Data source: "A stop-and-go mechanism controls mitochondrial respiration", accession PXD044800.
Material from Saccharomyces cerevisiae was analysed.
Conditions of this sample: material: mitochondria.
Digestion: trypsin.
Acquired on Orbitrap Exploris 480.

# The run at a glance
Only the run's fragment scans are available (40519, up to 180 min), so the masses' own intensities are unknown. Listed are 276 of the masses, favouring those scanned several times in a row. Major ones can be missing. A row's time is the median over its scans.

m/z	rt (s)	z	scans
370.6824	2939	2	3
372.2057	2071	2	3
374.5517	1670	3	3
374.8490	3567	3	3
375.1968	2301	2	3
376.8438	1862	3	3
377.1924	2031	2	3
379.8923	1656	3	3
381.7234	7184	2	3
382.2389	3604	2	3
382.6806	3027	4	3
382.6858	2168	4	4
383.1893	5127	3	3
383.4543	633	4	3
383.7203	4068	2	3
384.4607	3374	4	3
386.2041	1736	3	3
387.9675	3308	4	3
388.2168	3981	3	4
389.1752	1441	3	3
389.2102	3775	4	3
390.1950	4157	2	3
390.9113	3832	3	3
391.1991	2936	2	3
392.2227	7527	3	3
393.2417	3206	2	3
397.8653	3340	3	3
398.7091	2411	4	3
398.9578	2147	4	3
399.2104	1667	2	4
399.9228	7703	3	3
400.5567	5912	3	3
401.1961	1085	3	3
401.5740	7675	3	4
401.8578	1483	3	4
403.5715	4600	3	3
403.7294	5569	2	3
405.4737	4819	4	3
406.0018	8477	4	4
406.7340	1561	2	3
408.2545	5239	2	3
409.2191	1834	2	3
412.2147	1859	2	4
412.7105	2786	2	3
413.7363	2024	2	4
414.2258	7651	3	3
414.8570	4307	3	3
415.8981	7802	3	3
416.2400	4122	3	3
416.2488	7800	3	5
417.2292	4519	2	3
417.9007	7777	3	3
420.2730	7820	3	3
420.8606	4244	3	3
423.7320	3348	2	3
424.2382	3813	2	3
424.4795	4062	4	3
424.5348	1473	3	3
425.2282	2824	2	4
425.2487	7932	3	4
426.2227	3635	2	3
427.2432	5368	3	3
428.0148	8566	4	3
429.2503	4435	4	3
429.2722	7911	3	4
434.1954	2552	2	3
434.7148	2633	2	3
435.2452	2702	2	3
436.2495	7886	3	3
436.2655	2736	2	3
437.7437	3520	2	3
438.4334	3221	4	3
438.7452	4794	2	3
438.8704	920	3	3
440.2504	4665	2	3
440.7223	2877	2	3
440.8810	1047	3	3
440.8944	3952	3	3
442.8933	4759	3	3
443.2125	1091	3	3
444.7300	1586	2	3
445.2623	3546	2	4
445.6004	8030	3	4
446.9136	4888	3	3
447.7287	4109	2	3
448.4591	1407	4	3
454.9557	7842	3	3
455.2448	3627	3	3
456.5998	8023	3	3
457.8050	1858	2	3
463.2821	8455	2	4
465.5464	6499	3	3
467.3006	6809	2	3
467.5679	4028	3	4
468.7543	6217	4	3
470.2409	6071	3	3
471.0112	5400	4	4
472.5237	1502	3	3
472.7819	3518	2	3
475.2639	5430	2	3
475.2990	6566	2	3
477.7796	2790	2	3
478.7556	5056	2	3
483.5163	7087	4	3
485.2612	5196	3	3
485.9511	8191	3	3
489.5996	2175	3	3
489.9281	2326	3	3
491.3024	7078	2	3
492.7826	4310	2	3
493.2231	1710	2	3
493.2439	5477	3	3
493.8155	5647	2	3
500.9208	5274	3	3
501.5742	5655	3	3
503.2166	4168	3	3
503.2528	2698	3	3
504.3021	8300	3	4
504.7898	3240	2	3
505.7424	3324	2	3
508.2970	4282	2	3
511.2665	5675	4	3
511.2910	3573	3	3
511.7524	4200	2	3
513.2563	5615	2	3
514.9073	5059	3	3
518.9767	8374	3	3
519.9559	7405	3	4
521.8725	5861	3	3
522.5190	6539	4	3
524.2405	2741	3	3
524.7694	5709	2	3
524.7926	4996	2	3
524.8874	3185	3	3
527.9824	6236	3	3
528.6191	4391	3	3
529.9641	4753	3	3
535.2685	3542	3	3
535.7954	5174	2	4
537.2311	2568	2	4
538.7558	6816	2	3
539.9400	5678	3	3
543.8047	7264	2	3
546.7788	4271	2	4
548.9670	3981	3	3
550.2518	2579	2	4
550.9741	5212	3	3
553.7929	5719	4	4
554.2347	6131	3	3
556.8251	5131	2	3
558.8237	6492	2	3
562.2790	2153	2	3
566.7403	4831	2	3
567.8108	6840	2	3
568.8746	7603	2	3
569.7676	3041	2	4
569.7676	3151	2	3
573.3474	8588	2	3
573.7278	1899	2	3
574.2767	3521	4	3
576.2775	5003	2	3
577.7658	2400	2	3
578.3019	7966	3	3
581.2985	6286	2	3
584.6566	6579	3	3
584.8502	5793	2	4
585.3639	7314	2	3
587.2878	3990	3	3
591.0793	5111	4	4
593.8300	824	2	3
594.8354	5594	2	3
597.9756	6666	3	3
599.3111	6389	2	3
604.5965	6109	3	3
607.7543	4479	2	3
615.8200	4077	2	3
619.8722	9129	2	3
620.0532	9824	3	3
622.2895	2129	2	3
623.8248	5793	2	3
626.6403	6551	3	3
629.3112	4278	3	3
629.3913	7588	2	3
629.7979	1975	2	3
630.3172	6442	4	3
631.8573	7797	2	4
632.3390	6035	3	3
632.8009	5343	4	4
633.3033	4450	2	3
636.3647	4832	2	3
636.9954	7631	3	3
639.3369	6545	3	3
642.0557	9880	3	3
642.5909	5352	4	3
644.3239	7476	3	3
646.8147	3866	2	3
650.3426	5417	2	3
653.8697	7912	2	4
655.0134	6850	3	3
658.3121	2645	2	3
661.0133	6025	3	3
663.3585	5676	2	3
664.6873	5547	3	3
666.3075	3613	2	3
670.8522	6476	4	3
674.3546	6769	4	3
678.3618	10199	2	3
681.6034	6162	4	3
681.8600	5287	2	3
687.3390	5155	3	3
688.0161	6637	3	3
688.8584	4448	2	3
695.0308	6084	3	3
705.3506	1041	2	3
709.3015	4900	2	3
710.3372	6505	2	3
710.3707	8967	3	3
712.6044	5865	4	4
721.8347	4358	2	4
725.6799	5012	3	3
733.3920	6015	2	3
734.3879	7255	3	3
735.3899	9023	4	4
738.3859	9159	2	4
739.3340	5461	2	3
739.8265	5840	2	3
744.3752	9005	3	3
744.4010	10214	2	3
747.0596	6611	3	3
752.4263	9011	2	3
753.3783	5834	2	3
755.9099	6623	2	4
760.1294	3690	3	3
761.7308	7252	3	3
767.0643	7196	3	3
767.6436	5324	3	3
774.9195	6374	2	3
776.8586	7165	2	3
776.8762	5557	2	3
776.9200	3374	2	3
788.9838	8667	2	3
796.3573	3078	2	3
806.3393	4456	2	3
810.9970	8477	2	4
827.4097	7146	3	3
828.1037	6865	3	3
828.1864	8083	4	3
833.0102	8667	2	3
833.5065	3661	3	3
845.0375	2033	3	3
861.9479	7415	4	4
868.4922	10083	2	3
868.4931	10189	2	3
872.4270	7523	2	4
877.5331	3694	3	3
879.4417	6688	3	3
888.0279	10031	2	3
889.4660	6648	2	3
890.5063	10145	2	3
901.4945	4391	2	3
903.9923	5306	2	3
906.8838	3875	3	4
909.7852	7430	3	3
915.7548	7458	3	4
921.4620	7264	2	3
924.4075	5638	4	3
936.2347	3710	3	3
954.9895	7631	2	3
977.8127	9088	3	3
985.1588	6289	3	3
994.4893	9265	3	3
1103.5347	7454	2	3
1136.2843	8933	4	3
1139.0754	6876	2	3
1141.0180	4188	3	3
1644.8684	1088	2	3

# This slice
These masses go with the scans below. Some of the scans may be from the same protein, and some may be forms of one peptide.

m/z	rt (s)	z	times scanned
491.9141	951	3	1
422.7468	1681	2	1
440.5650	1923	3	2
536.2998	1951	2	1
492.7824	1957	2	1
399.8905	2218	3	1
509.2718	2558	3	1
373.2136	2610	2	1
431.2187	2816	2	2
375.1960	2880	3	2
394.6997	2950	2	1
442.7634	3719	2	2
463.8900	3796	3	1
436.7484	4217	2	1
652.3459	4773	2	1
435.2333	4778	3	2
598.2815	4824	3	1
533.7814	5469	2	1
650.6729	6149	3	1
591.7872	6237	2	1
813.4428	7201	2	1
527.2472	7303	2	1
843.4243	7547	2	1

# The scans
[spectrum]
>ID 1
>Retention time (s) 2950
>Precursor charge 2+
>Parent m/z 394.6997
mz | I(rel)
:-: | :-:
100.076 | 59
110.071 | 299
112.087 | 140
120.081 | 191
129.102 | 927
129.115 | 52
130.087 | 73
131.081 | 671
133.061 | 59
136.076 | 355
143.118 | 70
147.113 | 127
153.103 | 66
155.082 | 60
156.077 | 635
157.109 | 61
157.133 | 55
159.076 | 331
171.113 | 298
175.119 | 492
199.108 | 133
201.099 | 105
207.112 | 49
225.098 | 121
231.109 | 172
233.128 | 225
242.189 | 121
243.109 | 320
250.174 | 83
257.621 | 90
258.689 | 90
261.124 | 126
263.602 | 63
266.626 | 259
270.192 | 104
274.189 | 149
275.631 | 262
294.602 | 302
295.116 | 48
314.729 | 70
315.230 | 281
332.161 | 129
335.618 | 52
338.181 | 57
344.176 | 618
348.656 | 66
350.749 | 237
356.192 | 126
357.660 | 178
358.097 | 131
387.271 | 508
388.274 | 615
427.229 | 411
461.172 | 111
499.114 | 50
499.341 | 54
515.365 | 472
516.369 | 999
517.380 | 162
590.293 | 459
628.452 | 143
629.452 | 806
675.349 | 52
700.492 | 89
Explained peaks:
ion	m/z
y1+	156.077
y2+	243.109
y3+	356.192
y4+	427.229
y5+	590.293
y6++	344.176
b2+	199.108
y2-H2O+	225.098
y3-H2O+	338.181
a2+	171.113
int(PYA)	332.161
immonium H	110.071
immonium Y	136.076
Call: TPYALSH (0.99)
Protein: Cytochrome c oxidase subunit 8, mitochondrial (COX8, P04039)

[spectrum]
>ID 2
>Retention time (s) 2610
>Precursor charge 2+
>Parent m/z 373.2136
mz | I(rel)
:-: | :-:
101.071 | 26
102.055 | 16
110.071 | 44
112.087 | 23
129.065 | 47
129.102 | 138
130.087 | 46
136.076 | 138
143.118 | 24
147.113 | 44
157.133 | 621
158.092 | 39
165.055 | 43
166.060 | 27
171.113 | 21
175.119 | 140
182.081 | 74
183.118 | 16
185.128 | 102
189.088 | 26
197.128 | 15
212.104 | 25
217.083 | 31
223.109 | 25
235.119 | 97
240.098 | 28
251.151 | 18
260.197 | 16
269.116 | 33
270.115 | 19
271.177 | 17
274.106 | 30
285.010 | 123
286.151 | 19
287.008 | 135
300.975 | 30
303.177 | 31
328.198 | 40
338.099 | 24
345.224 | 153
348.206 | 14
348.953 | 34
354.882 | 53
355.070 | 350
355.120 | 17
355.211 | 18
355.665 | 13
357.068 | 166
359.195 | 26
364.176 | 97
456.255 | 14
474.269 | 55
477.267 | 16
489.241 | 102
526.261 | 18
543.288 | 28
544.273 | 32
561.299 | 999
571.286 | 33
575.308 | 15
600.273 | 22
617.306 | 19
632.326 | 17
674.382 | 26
Explained peaks:
ion	m/z
y1+	175.119
y3+	345.224
y5+	561.299
b2+	185.128
y1-NH3+	158.092
y3-NH3+	328.198
y5-H2O+	543.288
y5-NH3+	544.273
a2+	157.133
int(LG-CO)	143.118
int(LG)	171.113
int(DT-CO)	189.088
int(DT)	217.083
immonium R-NH3	112.087
Call: LADTLGR (0.60)

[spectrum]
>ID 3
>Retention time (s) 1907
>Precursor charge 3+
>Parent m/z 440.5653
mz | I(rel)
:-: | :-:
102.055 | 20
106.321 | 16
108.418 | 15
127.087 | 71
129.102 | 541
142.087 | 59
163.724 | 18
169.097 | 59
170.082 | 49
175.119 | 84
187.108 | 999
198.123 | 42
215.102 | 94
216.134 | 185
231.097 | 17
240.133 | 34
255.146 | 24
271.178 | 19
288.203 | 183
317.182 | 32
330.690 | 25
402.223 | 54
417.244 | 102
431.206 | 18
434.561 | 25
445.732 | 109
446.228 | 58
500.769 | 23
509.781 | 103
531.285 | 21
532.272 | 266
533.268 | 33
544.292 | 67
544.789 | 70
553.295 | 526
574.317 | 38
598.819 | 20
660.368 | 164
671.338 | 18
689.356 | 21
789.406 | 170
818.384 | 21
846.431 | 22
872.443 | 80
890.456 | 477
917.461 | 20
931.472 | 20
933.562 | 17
Explained peaks:
ion	m/z
y1+	175.119
y2+	288.203
y3+	417.244
y4+	532.272
y5+	660.368
y5++	330.690
y6+	789.406
y7+	890.456
y7++	445.732
y8++	509.781
y9++	553.295
y10+++	402.223
b2+	215.102
b5+	531.285
y2-NH3+	271.178
y7-H2O+	872.443
y8-H2O++	500.769
y9-H2O++	544.292
y9-NH3++	544.789
a2+	187.108
prec-H2O+++	434.561
int(SK-H2O)	198.123
int(SK)	216.134
int(TE)	231.097
int(SKT)	317.182
int(SKTE)	446.228
immonium E	102.055
Call: DVSKTEKDEIR (0.99)
Protein: Protein YOP1 (YOP1, Q12402)

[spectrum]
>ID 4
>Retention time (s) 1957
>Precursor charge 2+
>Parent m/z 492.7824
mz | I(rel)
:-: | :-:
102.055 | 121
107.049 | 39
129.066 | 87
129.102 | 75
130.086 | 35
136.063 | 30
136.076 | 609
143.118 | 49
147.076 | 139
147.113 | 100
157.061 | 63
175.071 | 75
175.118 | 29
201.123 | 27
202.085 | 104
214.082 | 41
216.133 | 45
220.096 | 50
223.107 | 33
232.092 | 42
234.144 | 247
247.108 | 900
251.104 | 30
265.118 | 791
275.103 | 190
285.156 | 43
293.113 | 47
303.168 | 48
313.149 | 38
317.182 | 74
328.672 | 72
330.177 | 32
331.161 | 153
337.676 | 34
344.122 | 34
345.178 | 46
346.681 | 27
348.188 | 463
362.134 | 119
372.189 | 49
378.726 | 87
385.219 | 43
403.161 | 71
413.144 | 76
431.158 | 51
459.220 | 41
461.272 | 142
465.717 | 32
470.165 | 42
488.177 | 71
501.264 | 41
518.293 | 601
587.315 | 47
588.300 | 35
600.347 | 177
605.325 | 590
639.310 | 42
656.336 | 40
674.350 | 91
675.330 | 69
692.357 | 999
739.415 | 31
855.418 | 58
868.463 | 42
Explained peaks:
ion	m/z
y1+	175.118
y6+	600.347
y7++	378.726
b3+	385.219
y7-NH3+	739.415
y8-NH3+	868.463
a2+	201.123
immonium E	102.055
Call: VERPIASGR (0.45)
Protein: 4-hydroxybenzoate polyprenyltransferase, mitochondrial (COQ2, P32378), if the peptide is right

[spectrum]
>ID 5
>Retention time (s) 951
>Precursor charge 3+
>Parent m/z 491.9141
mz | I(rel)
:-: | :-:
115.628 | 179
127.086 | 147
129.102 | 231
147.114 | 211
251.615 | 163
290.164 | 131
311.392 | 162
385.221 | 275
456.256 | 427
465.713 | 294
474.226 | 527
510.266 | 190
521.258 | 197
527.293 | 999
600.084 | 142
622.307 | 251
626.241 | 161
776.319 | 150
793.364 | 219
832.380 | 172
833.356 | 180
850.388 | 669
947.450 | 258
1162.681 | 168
Explained peaks:
ion	m/z
y1+	147.114
y5+	521.258
y6+	622.307
y8+	793.364
y9+	850.388
y10+	947.450
y10++	474.226
b3+	385.221
b4+	456.256
b5+	527.293
y1-H2O+	129.102
y9-H2O+	832.380
y9-NH3+	833.356
y10-NH3++	465.713
b5-NH3+	510.266
Call: KQQAAPGGNTSEASK (0.99)
Protein: Ras-like protein 2 (RAS2, P01120)

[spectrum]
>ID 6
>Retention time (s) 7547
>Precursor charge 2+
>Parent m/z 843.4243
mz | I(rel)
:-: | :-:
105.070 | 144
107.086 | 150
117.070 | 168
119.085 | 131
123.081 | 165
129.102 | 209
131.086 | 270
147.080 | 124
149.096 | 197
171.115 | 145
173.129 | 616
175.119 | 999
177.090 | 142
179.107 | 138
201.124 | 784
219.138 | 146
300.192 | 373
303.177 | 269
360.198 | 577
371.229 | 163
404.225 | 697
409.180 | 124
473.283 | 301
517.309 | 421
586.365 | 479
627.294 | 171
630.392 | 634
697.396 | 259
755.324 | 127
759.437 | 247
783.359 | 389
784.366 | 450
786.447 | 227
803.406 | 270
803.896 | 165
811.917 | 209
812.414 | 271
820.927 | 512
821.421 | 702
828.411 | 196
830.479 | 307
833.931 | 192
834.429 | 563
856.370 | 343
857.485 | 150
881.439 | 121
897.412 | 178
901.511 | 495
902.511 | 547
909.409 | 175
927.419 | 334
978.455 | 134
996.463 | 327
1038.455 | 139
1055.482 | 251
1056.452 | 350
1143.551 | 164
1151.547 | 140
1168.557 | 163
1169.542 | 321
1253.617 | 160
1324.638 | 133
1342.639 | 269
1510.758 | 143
Explained peaks: no ion series assigned
Call: no peptide assigned

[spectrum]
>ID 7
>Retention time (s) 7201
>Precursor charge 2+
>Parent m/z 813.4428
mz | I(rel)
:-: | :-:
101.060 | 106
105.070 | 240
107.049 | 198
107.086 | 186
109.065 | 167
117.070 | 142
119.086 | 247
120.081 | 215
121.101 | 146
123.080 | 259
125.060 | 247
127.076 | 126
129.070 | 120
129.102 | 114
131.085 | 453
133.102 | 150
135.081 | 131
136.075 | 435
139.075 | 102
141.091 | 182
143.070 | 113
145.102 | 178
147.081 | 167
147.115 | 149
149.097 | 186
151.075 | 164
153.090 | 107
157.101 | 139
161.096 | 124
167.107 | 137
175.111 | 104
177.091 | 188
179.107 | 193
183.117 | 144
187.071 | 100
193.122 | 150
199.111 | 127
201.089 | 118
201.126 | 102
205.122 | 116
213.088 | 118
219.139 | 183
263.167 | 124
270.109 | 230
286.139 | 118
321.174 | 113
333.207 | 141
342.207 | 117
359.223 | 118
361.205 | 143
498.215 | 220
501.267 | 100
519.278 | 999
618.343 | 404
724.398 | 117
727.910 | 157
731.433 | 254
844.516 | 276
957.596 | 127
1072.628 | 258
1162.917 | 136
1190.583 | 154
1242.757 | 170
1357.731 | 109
Explained peaks:
ion	m/z
y1+	147.115
y3+	321.174
y5+	519.278
y6+	618.343
y7+	731.433
y8+	844.516
y9+	957.596
y10+	1072.628
y13+	1357.731
y14++	727.910
y1-H2O+	129.102
y5-H2O+	501.267
int(PDG)	270.109
int(DGL)	286.139
Call: GNPDGLDLLIVPTSSK (0.50); GNPDGLDILIVPTSSK (0.50)
Protein: Glutamyl-tRNA(Gln) amidotransferase subunit A, mitochondrial (HER2, Q03557)

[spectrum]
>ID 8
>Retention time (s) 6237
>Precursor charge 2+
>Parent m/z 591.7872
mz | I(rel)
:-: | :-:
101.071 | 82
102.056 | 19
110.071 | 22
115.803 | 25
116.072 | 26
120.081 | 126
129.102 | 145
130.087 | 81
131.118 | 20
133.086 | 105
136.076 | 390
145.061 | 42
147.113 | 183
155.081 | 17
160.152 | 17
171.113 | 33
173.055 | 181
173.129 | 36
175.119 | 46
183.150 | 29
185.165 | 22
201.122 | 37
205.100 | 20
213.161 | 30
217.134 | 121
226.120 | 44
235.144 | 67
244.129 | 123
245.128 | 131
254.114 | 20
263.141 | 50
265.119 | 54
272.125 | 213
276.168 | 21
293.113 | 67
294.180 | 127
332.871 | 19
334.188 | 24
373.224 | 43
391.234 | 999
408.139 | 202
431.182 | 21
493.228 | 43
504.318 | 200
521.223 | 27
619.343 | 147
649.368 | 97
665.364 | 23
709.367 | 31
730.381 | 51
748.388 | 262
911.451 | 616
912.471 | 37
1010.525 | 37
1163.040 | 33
Explained peaks:
ion	m/z
y1+	147.113
y2+	294.180
y3+	391.234
y4+	504.318
y5+	619.343
y6+	748.388
y7+	911.451
y8+	1010.525
b2+	173.055
b3+	272.125
y1-H2O+	129.102
y1-NH3+	130.087
y3-H2O+	373.224
y6-H2O+	730.381
b3-H2O+	254.114
a2+	145.061
a3+	244.129
int(PF-CO)	217.134
int(VY-CO)	235.144
int(PF)	245.128
int(VY)	263.141
int(YE-CO)	265.119
int(YE)	293.113
int(YEN(+0.98))	408.139
int(YEN(+0.98)I)	521.223
immonium E	102.056
immonium F	120.081
immonium Y	136.076
Call: DGVYEN(+0.98)IPFK (0.99)
Protein: Cytochrome c oxidase subunit 8, mitochondrial (COX8, P04039)

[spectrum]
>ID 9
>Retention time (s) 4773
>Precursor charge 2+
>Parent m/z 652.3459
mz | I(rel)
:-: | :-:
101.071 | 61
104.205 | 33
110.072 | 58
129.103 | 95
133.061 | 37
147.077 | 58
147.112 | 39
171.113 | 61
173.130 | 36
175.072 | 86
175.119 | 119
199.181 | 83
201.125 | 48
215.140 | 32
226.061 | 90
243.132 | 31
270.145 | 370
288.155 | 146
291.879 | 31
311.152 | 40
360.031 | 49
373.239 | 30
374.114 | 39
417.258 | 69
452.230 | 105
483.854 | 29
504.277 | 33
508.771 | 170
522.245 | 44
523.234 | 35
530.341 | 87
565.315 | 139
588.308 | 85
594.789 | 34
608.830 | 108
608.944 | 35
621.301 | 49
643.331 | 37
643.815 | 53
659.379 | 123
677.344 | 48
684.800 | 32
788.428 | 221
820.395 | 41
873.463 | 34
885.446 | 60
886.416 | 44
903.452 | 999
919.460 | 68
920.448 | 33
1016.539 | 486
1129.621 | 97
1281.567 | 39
Explained peaks:
ion	m/z
y1+	175.119
y3+	417.258
y4+	530.341
y5+	659.379
y6+	788.428
y7+	903.452
y7++	452.230
y8+	1016.539
y8++	508.771
y9+	1129.621
y9++	565.315
y10++	608.830
b2+	175.072
b3+	288.155
y7-H2O+	885.446
b3-H2O+	270.145
a2+	147.077
int(SL-CO)	173.130
int(SL)	201.125
int(EL-CO)	215.140
int(EL)	243.132
Call: SSLIDEELKNR (0.99)
Protein: Mitochondrial DnaJ homolog 2 (MDJ2, P42834)

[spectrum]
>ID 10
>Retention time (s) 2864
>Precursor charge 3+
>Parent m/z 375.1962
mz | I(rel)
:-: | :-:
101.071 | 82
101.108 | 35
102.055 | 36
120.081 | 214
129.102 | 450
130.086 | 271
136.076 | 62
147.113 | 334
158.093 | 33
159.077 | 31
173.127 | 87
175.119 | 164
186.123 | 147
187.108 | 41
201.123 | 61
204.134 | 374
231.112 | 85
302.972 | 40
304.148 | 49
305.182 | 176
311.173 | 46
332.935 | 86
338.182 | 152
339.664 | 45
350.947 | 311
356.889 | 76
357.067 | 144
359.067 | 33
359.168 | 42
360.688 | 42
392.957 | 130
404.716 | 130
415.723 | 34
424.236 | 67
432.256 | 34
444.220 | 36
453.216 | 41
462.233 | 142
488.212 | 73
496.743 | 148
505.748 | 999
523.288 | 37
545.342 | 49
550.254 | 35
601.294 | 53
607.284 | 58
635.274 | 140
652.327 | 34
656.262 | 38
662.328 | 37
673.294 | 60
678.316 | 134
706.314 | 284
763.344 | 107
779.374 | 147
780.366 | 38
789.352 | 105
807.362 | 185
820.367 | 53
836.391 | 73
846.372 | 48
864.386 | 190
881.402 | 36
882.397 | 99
Explained peaks:
ion	m/z
y1+	147.113
y2+	204.134
y3+	305.182
y5+	523.288
y6+	652.327
y7++	404.716
y8++	462.233
y9++	505.748
b2+	201.123
b5+	601.294
y1-H2O+	129.102
y1-NH3+	130.086
y2-H2O+	186.123
y2-NH3+	187.108
y9-H2O++	496.743
a2+	173.127
int(TG)	159.077
int(SDR)	359.168
int(SDRE)	488.212
immonium K	101.108
immonium E	102.055
immonium F	120.081
Call: LSDREFATGK (0.99)
Protein: Protein CBP3, mitochondrial (CBP3, P21560)

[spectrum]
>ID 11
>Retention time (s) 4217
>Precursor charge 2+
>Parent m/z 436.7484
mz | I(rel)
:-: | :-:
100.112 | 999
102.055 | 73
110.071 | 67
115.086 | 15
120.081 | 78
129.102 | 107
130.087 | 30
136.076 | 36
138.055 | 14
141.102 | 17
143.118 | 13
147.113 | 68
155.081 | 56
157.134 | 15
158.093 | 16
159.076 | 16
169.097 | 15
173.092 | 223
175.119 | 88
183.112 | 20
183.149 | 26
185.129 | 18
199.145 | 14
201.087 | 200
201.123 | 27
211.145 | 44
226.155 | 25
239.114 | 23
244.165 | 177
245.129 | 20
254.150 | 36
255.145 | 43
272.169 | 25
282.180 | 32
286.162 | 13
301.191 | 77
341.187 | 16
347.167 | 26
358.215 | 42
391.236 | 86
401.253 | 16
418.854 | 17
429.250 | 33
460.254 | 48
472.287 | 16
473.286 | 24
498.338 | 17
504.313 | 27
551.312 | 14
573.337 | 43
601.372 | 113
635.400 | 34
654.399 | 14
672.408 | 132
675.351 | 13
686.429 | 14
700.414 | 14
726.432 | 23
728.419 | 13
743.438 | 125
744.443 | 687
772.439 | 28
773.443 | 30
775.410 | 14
Explained peaks:
ion	m/z
y1+	147.113
y2+	244.165
y3+	391.236
y4+	504.313
y5+	601.372
y5++	301.191
y6+	672.408
b2+	201.087
y1-H2O+	129.102
y1-NH3+	130.087
y2-H2O+	226.155
a2+	173.092
int(API)	282.180
int(PIF)	358.215
int(APIF)	429.250
immonium E	102.055
immonium F	120.081
Call: AEAPIFPK (0.99)
Protein: Large ribosomal subunit protein mL49 (IMG2, P25642)

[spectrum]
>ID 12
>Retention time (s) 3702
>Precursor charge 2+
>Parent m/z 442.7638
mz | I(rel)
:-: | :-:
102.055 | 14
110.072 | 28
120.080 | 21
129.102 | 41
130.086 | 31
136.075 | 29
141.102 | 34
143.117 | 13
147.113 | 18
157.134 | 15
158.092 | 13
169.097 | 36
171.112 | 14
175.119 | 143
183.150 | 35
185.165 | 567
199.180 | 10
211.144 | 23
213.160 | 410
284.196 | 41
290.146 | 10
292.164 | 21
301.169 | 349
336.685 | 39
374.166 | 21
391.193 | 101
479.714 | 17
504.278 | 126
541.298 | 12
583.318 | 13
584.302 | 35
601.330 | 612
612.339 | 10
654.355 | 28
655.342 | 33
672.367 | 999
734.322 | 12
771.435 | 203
Explained peaks:
ion	m/z
y1+	175.119
y2+	290.146
y3+	391.193
y4+	504.278
y5+	601.330
y5++	301.169
y6+	672.367
y6++	336.685
y7+	771.435
b2+	213.160
b3+	284.196
y1-NH3+	158.092
y3-NH3+	374.166
y5-H2O+	583.318
y5-NH3+	584.302
y5-H2O++	292.164
y6-H2O+	654.355
y6-NH3+	655.342
a2+	185.165
int(AP-CO)	141.102
int(VA-CO)	143.117
int(AP)	169.097
int(VA)	171.112
int(PL-CO)	183.150
int(PL)	211.144
Call: IVAPLTDR (0.99)
Protein: Protein YOP1 (YOP1, Q12402)

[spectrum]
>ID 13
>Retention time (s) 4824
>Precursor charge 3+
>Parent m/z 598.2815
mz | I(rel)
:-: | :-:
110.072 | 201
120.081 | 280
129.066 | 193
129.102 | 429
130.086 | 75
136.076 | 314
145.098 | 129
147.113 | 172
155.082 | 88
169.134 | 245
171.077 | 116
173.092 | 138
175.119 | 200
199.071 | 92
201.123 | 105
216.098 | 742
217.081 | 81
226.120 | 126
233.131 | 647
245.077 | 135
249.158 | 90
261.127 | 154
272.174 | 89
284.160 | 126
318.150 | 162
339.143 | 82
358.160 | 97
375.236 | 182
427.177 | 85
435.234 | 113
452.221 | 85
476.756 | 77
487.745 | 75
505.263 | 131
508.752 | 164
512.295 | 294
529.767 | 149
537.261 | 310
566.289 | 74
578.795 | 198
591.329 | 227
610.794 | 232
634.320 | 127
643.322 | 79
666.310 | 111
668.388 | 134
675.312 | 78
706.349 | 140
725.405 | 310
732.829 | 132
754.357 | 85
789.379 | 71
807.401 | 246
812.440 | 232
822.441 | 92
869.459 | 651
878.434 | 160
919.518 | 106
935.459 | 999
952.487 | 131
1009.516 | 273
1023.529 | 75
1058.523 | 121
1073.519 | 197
Explained peaks:
ion	m/z
y1+	175.119
y3+	375.236
y4+	512.295
y6+	668.388
y7+	725.405
y8+	812.440
y9+	869.459
y9++	435.234
y10++	508.752
y11+	1073.519
y11++	537.261
y12++	610.794
y13++	675.312
y14++	732.829
y15++	789.379
b2+	216.098
y10-CH4SO++	476.756
y11-CH4SO+	1009.516
y11-CH4SO++	505.263
y12-CH4SO++	578.795
y13-CH4SO++	643.322
y13-H2O++	666.310
b2-NH3+	199.071
int(LDE)	358.160
immonium H	110.072
immonium F	120.081
Call: TNLDEFGM(+15.99)GSGGVHSIR (0.99)
Protein: Glutamyl-tRNA(Gln) amidotransferase subunit A, mitochondrial (HER2, Q03557)

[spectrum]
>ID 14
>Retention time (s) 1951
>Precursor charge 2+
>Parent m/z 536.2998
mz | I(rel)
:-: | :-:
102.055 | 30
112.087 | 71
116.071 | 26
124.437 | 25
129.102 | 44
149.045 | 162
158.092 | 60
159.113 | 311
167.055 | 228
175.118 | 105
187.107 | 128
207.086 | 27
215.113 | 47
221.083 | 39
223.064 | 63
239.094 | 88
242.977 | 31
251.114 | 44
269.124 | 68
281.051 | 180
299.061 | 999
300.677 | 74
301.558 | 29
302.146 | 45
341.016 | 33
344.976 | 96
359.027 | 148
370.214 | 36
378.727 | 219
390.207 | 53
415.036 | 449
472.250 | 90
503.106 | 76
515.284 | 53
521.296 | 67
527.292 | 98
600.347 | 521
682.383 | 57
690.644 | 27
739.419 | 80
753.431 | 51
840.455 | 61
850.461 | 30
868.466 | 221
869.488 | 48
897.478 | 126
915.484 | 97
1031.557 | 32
Explained peaks:
ion	m/z
y1+	175.118
y4+	390.207
y6+	600.347
y6++	300.677
y7++	378.727
b2+	187.107
b4+	472.250
b6+	682.383
b7+	753.431
b8+	840.455
b9+	897.478
y1-NH3+	158.092
y2-NH3+	215.113
y3-NH3+	302.146
y7-NH3+	739.419
y7-NH3++	370.214
y8-NH3+	868.466
a2+	159.113
prec-H2O++	527.292
immonium E	102.055
immonium R-NH3	112.087
Call: SVERPIASGR (0.99)
Protein: 4-hydroxybenzoate polyprenyltransferase, mitochondrial (COQ2, P32378)

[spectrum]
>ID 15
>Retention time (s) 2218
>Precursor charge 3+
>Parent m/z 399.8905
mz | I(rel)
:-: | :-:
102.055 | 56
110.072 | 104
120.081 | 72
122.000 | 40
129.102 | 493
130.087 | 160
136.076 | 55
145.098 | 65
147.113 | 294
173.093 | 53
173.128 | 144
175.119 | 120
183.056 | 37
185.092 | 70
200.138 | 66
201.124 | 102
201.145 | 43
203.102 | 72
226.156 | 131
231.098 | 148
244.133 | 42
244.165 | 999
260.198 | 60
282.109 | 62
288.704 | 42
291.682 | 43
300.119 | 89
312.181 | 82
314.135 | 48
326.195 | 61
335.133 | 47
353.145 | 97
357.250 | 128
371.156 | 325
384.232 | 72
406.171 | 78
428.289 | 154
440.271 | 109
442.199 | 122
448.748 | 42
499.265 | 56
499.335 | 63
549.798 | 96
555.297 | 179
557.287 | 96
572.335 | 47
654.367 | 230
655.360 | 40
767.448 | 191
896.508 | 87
Explained peaks:
ion	m/z
y1+	175.119
y2+	312.181
y3+	440.271
y4+	555.297
y5+	654.367
y6+	767.448
y6++	384.232
y7+	896.508
y7++	448.748
y9++	549.798
b2+	201.124
a2+	173.128
immonium E	102.055
immonium H	110.072
Call: VTTELVDKHR (0.99)
Protein: rRNA methyltransferase 1, mitochondrial (MRM1, P25270)

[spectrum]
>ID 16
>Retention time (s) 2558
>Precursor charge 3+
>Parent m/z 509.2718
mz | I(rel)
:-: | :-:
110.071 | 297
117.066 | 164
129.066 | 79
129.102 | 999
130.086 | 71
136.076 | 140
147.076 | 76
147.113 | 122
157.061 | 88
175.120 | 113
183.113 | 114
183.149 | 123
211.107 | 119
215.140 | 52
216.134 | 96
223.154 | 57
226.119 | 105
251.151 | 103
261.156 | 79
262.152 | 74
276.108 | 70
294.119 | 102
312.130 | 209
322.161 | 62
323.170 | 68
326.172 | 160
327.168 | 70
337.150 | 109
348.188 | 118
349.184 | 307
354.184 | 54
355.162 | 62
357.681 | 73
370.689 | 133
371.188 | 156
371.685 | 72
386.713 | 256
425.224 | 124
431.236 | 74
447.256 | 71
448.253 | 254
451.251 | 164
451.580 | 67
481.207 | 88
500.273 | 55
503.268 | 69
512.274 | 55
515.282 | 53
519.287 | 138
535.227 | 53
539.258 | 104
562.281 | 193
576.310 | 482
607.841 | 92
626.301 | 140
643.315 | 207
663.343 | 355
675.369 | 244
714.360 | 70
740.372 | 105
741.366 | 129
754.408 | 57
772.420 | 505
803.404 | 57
Explained peaks:
ion	m/z
y1+	147.113
y2+	261.156
y3+	348.188
y4+	447.256
y5+	562.281
y6+	675.369
y7+	772.420
y7++	386.713
y11++	607.841
y12+++	451.251
b3+	312.130
b5+	539.258
y1-H2O+	129.102
y1-NH3+	130.086
y7-H2O+	754.408
b2-H2O+	157.061
b3-H2O+	294.119
a2+	147.076
prec-H2O+++	503.268
int(PLD)	326.172
int(PLDVS)	512.274
immonium H	110.071
Call: SSHLNSKPLDVSNK (0.99)
Protein: Protein CBP3, mitochondrial (CBP3, P21560)

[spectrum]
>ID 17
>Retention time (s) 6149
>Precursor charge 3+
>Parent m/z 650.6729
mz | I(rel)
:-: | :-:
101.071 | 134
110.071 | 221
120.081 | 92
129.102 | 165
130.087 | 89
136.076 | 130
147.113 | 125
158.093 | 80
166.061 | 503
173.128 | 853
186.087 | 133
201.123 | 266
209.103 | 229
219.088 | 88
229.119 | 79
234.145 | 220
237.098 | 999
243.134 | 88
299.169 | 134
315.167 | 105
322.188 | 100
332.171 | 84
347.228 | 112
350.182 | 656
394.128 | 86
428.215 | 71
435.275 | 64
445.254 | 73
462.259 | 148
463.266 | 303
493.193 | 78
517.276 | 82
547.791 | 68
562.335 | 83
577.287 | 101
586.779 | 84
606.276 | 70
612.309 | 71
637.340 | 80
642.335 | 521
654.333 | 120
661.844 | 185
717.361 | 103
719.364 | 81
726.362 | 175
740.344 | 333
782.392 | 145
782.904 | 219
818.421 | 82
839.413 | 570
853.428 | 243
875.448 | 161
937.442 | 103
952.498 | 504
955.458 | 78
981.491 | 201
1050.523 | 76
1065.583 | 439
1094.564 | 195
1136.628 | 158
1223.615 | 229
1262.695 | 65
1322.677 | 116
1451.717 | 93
Explained peaks:
ion	m/z
y4+	517.276
y5+	654.333
y6+	782.392
y7+	853.428
y8+	981.491
y9+	1094.564
y9++	547.791
y10+	1223.615
y10++	612.309
y11+	1322.677
y11++	661.844
y12+	1451.717
y12++	726.362
y13++	782.904
y14++	818.421
y15++	875.448
b2+	201.123
b3+	315.167
b13++	717.361
b8-NH3+	839.413
b9-NH3+	952.498
a2+	173.128
int(NA-CO)	158.093
int(NA)	186.087
int(EV)	229.119
int(LE)	243.134
int(NAL)	299.169
int(NALE)	428.215
immonium Q	101.071
immonium H	110.071
Call: TVNALEVELQAQHNLRD (0.99)

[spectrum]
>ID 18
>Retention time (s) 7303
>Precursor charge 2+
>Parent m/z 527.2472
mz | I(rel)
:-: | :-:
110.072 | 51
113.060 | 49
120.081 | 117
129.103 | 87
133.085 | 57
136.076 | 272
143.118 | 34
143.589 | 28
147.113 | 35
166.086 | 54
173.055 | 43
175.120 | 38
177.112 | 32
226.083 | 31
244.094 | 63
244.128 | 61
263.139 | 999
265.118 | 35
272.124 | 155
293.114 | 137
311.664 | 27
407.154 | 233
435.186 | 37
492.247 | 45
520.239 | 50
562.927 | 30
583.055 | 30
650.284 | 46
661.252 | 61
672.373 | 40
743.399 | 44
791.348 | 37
Explained peaks:
ion	m/z
y1+	166.086
y2+	263.139
b2+	173.055
b3+	272.124
b4+	435.186
b7+	791.348
b6-NH3+	661.252
a3+	244.128
int(EN-H2O)	226.083
int(EN)	244.094
int(YE-CO)	265.118
int(YE)	293.114
int(YEN)	407.154
int(YENI)	520.239
immonium F	120.081
immonium Y	136.076
Call: DGVYENIPF (0.99)
Protein: Cytochrome c oxidase subunit 8, mitochondrial (COX8, P04039)

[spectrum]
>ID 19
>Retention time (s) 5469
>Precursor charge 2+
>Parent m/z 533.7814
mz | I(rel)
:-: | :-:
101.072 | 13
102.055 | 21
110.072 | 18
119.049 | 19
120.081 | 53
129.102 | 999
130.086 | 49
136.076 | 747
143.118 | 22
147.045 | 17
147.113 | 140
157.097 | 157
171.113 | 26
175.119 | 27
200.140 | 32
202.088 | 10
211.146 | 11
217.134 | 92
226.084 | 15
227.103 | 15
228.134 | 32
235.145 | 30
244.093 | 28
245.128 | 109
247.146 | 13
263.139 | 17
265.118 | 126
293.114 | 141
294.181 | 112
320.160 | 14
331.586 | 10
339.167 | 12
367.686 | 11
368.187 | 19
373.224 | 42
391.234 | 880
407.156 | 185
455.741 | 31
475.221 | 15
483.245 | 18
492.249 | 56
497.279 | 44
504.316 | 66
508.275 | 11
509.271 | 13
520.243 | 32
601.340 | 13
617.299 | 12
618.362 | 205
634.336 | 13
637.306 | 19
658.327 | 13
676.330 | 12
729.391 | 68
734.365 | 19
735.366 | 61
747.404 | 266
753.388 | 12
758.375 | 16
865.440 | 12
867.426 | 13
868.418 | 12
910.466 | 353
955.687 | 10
Against scan 8, the neutral mass is about 116.01 Da lighter. Recurring here: that scan's y1+, y2+, y3+ and y4+.
Explained peaks:
ion	m/z
y1+	147.113
y2+	294.181
y3+	391.234
y4+	504.316
y5+	618.362
y6+	747.404
y7+	910.466
y7++	455.741
b2+	157.097
b3+	320.160
b6+	676.330
y1-NH3+	130.086
y3-H2O+	373.224
y5-NH3+	601.340
y6-H2O+	729.391
a2+	129.102
int(NI-CO)	200.140
int(IP)	211.146
int(PF-CO)	217.134
int(EN-H2O)	226.084
int(NI)	228.134
int(VY-CO)	235.145
int(EN)	244.093
int(PF)	245.128
int(VY)	263.139
int(YE-CO)	265.118
int(YE)	293.114
int(YEN)	407.156
int(YENI)	520.243
immonium E	102.055
immonium F	120.081
immonium Y	136.076
Call: GVYENIPFK (0.99)
Protein: Cytochrome c oxidase subunit 8, mitochondrial (COX8, P04039)

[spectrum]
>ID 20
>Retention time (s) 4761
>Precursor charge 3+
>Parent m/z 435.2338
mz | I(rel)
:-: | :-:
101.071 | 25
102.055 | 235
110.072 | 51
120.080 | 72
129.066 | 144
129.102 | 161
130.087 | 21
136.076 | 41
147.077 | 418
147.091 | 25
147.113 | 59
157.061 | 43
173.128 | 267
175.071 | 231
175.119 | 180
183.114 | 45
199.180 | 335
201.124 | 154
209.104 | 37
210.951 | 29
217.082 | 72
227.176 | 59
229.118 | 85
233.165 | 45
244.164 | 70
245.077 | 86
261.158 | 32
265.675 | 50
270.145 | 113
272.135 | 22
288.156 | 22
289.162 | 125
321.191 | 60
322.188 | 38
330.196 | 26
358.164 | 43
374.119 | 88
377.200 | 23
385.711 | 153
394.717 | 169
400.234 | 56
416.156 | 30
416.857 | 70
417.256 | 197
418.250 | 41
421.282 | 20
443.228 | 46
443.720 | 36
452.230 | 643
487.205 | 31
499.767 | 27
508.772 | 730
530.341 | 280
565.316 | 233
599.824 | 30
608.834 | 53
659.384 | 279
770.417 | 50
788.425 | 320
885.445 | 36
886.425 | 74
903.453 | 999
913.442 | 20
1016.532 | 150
The same neutral mass as scan 9, in a different charge state and at about the same time. Recurring here: that scan's y5+, y6+, y7+, y7++, y8+, y8++, y9++ and y10++.
Explained peaks:
ion	m/z
y1+	175.119
y2+	289.162
y3+	417.256
y4+	530.341
y4++	265.675
y5+	659.384
y5++	330.196
y6+	788.425
y6++	394.717
y7+	903.453
y7++	452.230
y8+	1016.532
y8++	508.772
y9++	565.316
y10++	608.834
b2+	175.071
b3+	288.156
y2-NH3+	272.135
y3-NH3+	400.234
y5-H2O++	321.191
y6-H2O+	770.417
y6-H2O++	385.711
y7-H2O+	885.445
y7-NH3+	886.425
y7-H2O++	443.228
y7-NH3++	443.720
y8-H2O++	499.767
y10-H2O++	599.824
b2-H2O+	157.061
b3-H2O+	270.145
a2+	147.077
int(SL-CO)	173.128
int(SL-H2O)	183.114
int(LI-CO)	199.180
int(SL)	201.124
int(DE-CO)	217.082
int(LI)	227.176
int(ID)	229.118
int(DE)	245.077
int(IDE)	358.164
int(DEE)	374.119
int(IDEE)	487.205
immonium E	102.055
Call: SSLIDEELKNR (0.99)
Protein: Mitochondrial DnaJ homolog 2 (MDJ2, P42834)

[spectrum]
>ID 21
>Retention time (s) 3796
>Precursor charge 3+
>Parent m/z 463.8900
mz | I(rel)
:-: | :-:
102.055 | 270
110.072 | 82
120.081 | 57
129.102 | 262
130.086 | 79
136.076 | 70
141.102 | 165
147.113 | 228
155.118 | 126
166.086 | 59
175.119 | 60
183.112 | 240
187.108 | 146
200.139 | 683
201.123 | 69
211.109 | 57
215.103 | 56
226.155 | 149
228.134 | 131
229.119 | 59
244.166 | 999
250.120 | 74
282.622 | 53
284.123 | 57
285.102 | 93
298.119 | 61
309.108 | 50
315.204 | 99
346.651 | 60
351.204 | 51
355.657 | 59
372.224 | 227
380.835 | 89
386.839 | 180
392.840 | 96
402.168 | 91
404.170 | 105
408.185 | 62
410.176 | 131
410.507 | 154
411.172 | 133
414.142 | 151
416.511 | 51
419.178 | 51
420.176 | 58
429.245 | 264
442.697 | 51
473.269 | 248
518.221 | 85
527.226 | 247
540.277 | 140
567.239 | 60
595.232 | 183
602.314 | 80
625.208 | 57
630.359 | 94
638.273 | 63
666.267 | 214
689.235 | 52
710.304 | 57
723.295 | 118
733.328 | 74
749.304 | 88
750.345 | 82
Explained peaks:
ion	m/z
y1+	147.113
y3+	351.204
y7+	750.345
b2+	285.102
b3+	414.142
b4+	527.226
y1-H2O+	129.102
y1-NH3+	130.086
y2-NH3+	187.108
y7-NH3+	733.328
immonium E	102.055
immonium H	110.072
immonium F	120.081
Call: M(+15.99)HELIGNNNFGK (0.99)
Protein: Large ribosomal subunit protein mL49 (IMG2, P25642)

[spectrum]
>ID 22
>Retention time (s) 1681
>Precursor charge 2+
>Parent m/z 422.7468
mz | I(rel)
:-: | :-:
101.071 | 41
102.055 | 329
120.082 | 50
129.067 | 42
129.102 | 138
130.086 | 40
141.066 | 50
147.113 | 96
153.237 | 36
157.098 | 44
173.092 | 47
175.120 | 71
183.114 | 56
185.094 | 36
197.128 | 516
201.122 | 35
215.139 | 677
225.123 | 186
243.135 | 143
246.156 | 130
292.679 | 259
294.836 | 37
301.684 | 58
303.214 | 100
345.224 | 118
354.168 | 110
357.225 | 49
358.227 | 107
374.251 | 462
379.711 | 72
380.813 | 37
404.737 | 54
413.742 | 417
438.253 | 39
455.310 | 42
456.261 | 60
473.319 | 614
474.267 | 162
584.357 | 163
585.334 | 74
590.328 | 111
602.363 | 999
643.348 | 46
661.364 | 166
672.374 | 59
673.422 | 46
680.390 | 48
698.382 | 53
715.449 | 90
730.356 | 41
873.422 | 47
Explained peaks:
ion	m/z
y1+	147.113
y2+	303.214
y3+	374.251
y4+	473.319
y5+	602.363
y5++	301.684
y6+	715.449
y6++	358.227
b2+	243.135
b6+	698.382
y1-H2O+	129.102
y1-NH3+	130.086
y3-NH3+	357.225
y4-H2O+	455.310
y5-H2O+	584.357
y5-NH3+	585.334
y5-H2O++	292.679
b2-H2O+	225.123
b3-H2O+	354.168
a1+	102.055
a2+	215.139
prec-H2O++	413.742
Call: ELEVARK (0.99)
Protein: 4-hydroxybenzoate polyprenyltransferase, mitochondrial (COQ2, P32378)

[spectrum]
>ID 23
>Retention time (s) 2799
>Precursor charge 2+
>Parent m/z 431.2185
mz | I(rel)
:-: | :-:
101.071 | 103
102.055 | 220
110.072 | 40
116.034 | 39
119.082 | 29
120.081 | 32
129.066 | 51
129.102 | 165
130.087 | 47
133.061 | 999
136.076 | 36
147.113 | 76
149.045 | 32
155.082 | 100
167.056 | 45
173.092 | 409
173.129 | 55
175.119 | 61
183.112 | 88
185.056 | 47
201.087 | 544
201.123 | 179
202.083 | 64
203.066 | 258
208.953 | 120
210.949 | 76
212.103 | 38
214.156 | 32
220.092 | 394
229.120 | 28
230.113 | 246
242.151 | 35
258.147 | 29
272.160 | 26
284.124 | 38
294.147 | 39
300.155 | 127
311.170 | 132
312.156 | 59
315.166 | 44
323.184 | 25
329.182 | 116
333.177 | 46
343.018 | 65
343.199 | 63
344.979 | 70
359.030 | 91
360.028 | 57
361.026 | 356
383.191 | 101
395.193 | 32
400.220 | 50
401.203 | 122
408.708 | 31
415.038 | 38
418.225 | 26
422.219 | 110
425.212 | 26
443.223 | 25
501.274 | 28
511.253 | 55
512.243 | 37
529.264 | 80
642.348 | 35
Explained peaks:
ion	m/z
y1+	133.061
y2+	220.092
y3+	333.177
b2+	173.092
b4+	400.220
b5+	529.264
b6+	642.348
y1-NH3+	116.034
y2-H2O+	202.083
y2-NH3+	203.066
y3-H2O+	315.166
b2-H2O+	155.082
b4-NH3+	383.191
b5-H2O+	511.253
prec-H2O++	422.219
int(IS-CO)	173.129
int(IS-H2O)	183.112
int(IS)	201.123
immonium E	102.055
Call: TANLEISN (0.98)
Protein: Separin (ESP1, Q03018)

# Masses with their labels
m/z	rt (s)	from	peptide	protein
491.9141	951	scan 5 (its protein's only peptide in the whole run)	KQQAAPGGNTSEASK	RAS2 (rests on one peptide)
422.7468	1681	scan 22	ELEVARK	COQ2
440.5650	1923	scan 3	DVSKTEKDEIR	YOP1
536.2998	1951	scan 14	SVERPIASGR	COQ2
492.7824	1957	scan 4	VERPIASGR (only a guess)	COQ2, if the peptide is right
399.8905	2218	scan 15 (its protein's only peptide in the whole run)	VTTELVDKHR	MRM1 (rests on one peptide)
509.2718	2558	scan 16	SSHLNSKPLDVSNK	CBP3
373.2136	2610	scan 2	LADTLGR (uncertain)	-
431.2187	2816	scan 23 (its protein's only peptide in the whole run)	TANLEISN	ESP1 (rests on one peptide)
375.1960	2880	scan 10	LSDREFATGK	CBP3
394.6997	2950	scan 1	TPYALSH	COX8
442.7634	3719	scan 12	IVAPLTDR	YOP1
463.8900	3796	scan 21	M(+15.99)HELIGNNNFGK	IMG2
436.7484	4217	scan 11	AEAPIFPK	IMG2
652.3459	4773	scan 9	SSLIDEELKNR	MDJ2
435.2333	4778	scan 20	SSLIDEELKNR	MDJ2
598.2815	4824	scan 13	TNLDEFGM(+15.99)GSGGVHSIR	HER2
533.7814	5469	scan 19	GVYENIPFK	COX8
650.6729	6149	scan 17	TVNALEVELQAQHNLRD	-
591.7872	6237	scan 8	DGVYEN(+0.98)IPFK	COX8
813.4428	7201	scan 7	GNPDGLDLLIVPTSSK (I or L uncertain)	HER2
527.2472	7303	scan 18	DGVYENIPF	COX8
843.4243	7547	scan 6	unknown	-

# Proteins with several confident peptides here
- Scans 1, 8, 18 and 19: 4 peptides of Cytochrome c oxidase subunit 8, mitochondrial (COX8, P04039). These scans cover residues 32-41 and 47-53 of its 78 residues.
- Scans 3 and 12: 2 peptides of Protein YOP1 (YOP1, Q12402). These scans cover residues 143-150 and 155-165 of its 180 residues.
- Scans 7 and 13: 2 peptides of Glutamyl-tRNA(Gln) amidotransferase subunit A, mitochondrial (HER2, Q03557). These scans cover residues 95-111 and 380-395 of its 464 residues.
- Scans 10 and 16: 2 peptides of Protein CBP3, mitochondrial (CBP3, P21560). These scans cover residues 51-64 and 276-285 of its 335 residues.
- Scans 11 and 21: 2 peptides of Large ribosomal subunit protein mL49 (IMG2, P25642). These scans cover residues 39-46 and 52-63 of its 146 residues.
- Scans 14 and 22: 2 peptides of 4-hydroxybenzoate polyprenyltransferase, mitochondrial (COQ2, P32378). These scans cover residues 57-63 and 156-165 of its 372 residues. Scan 4 may belong here too.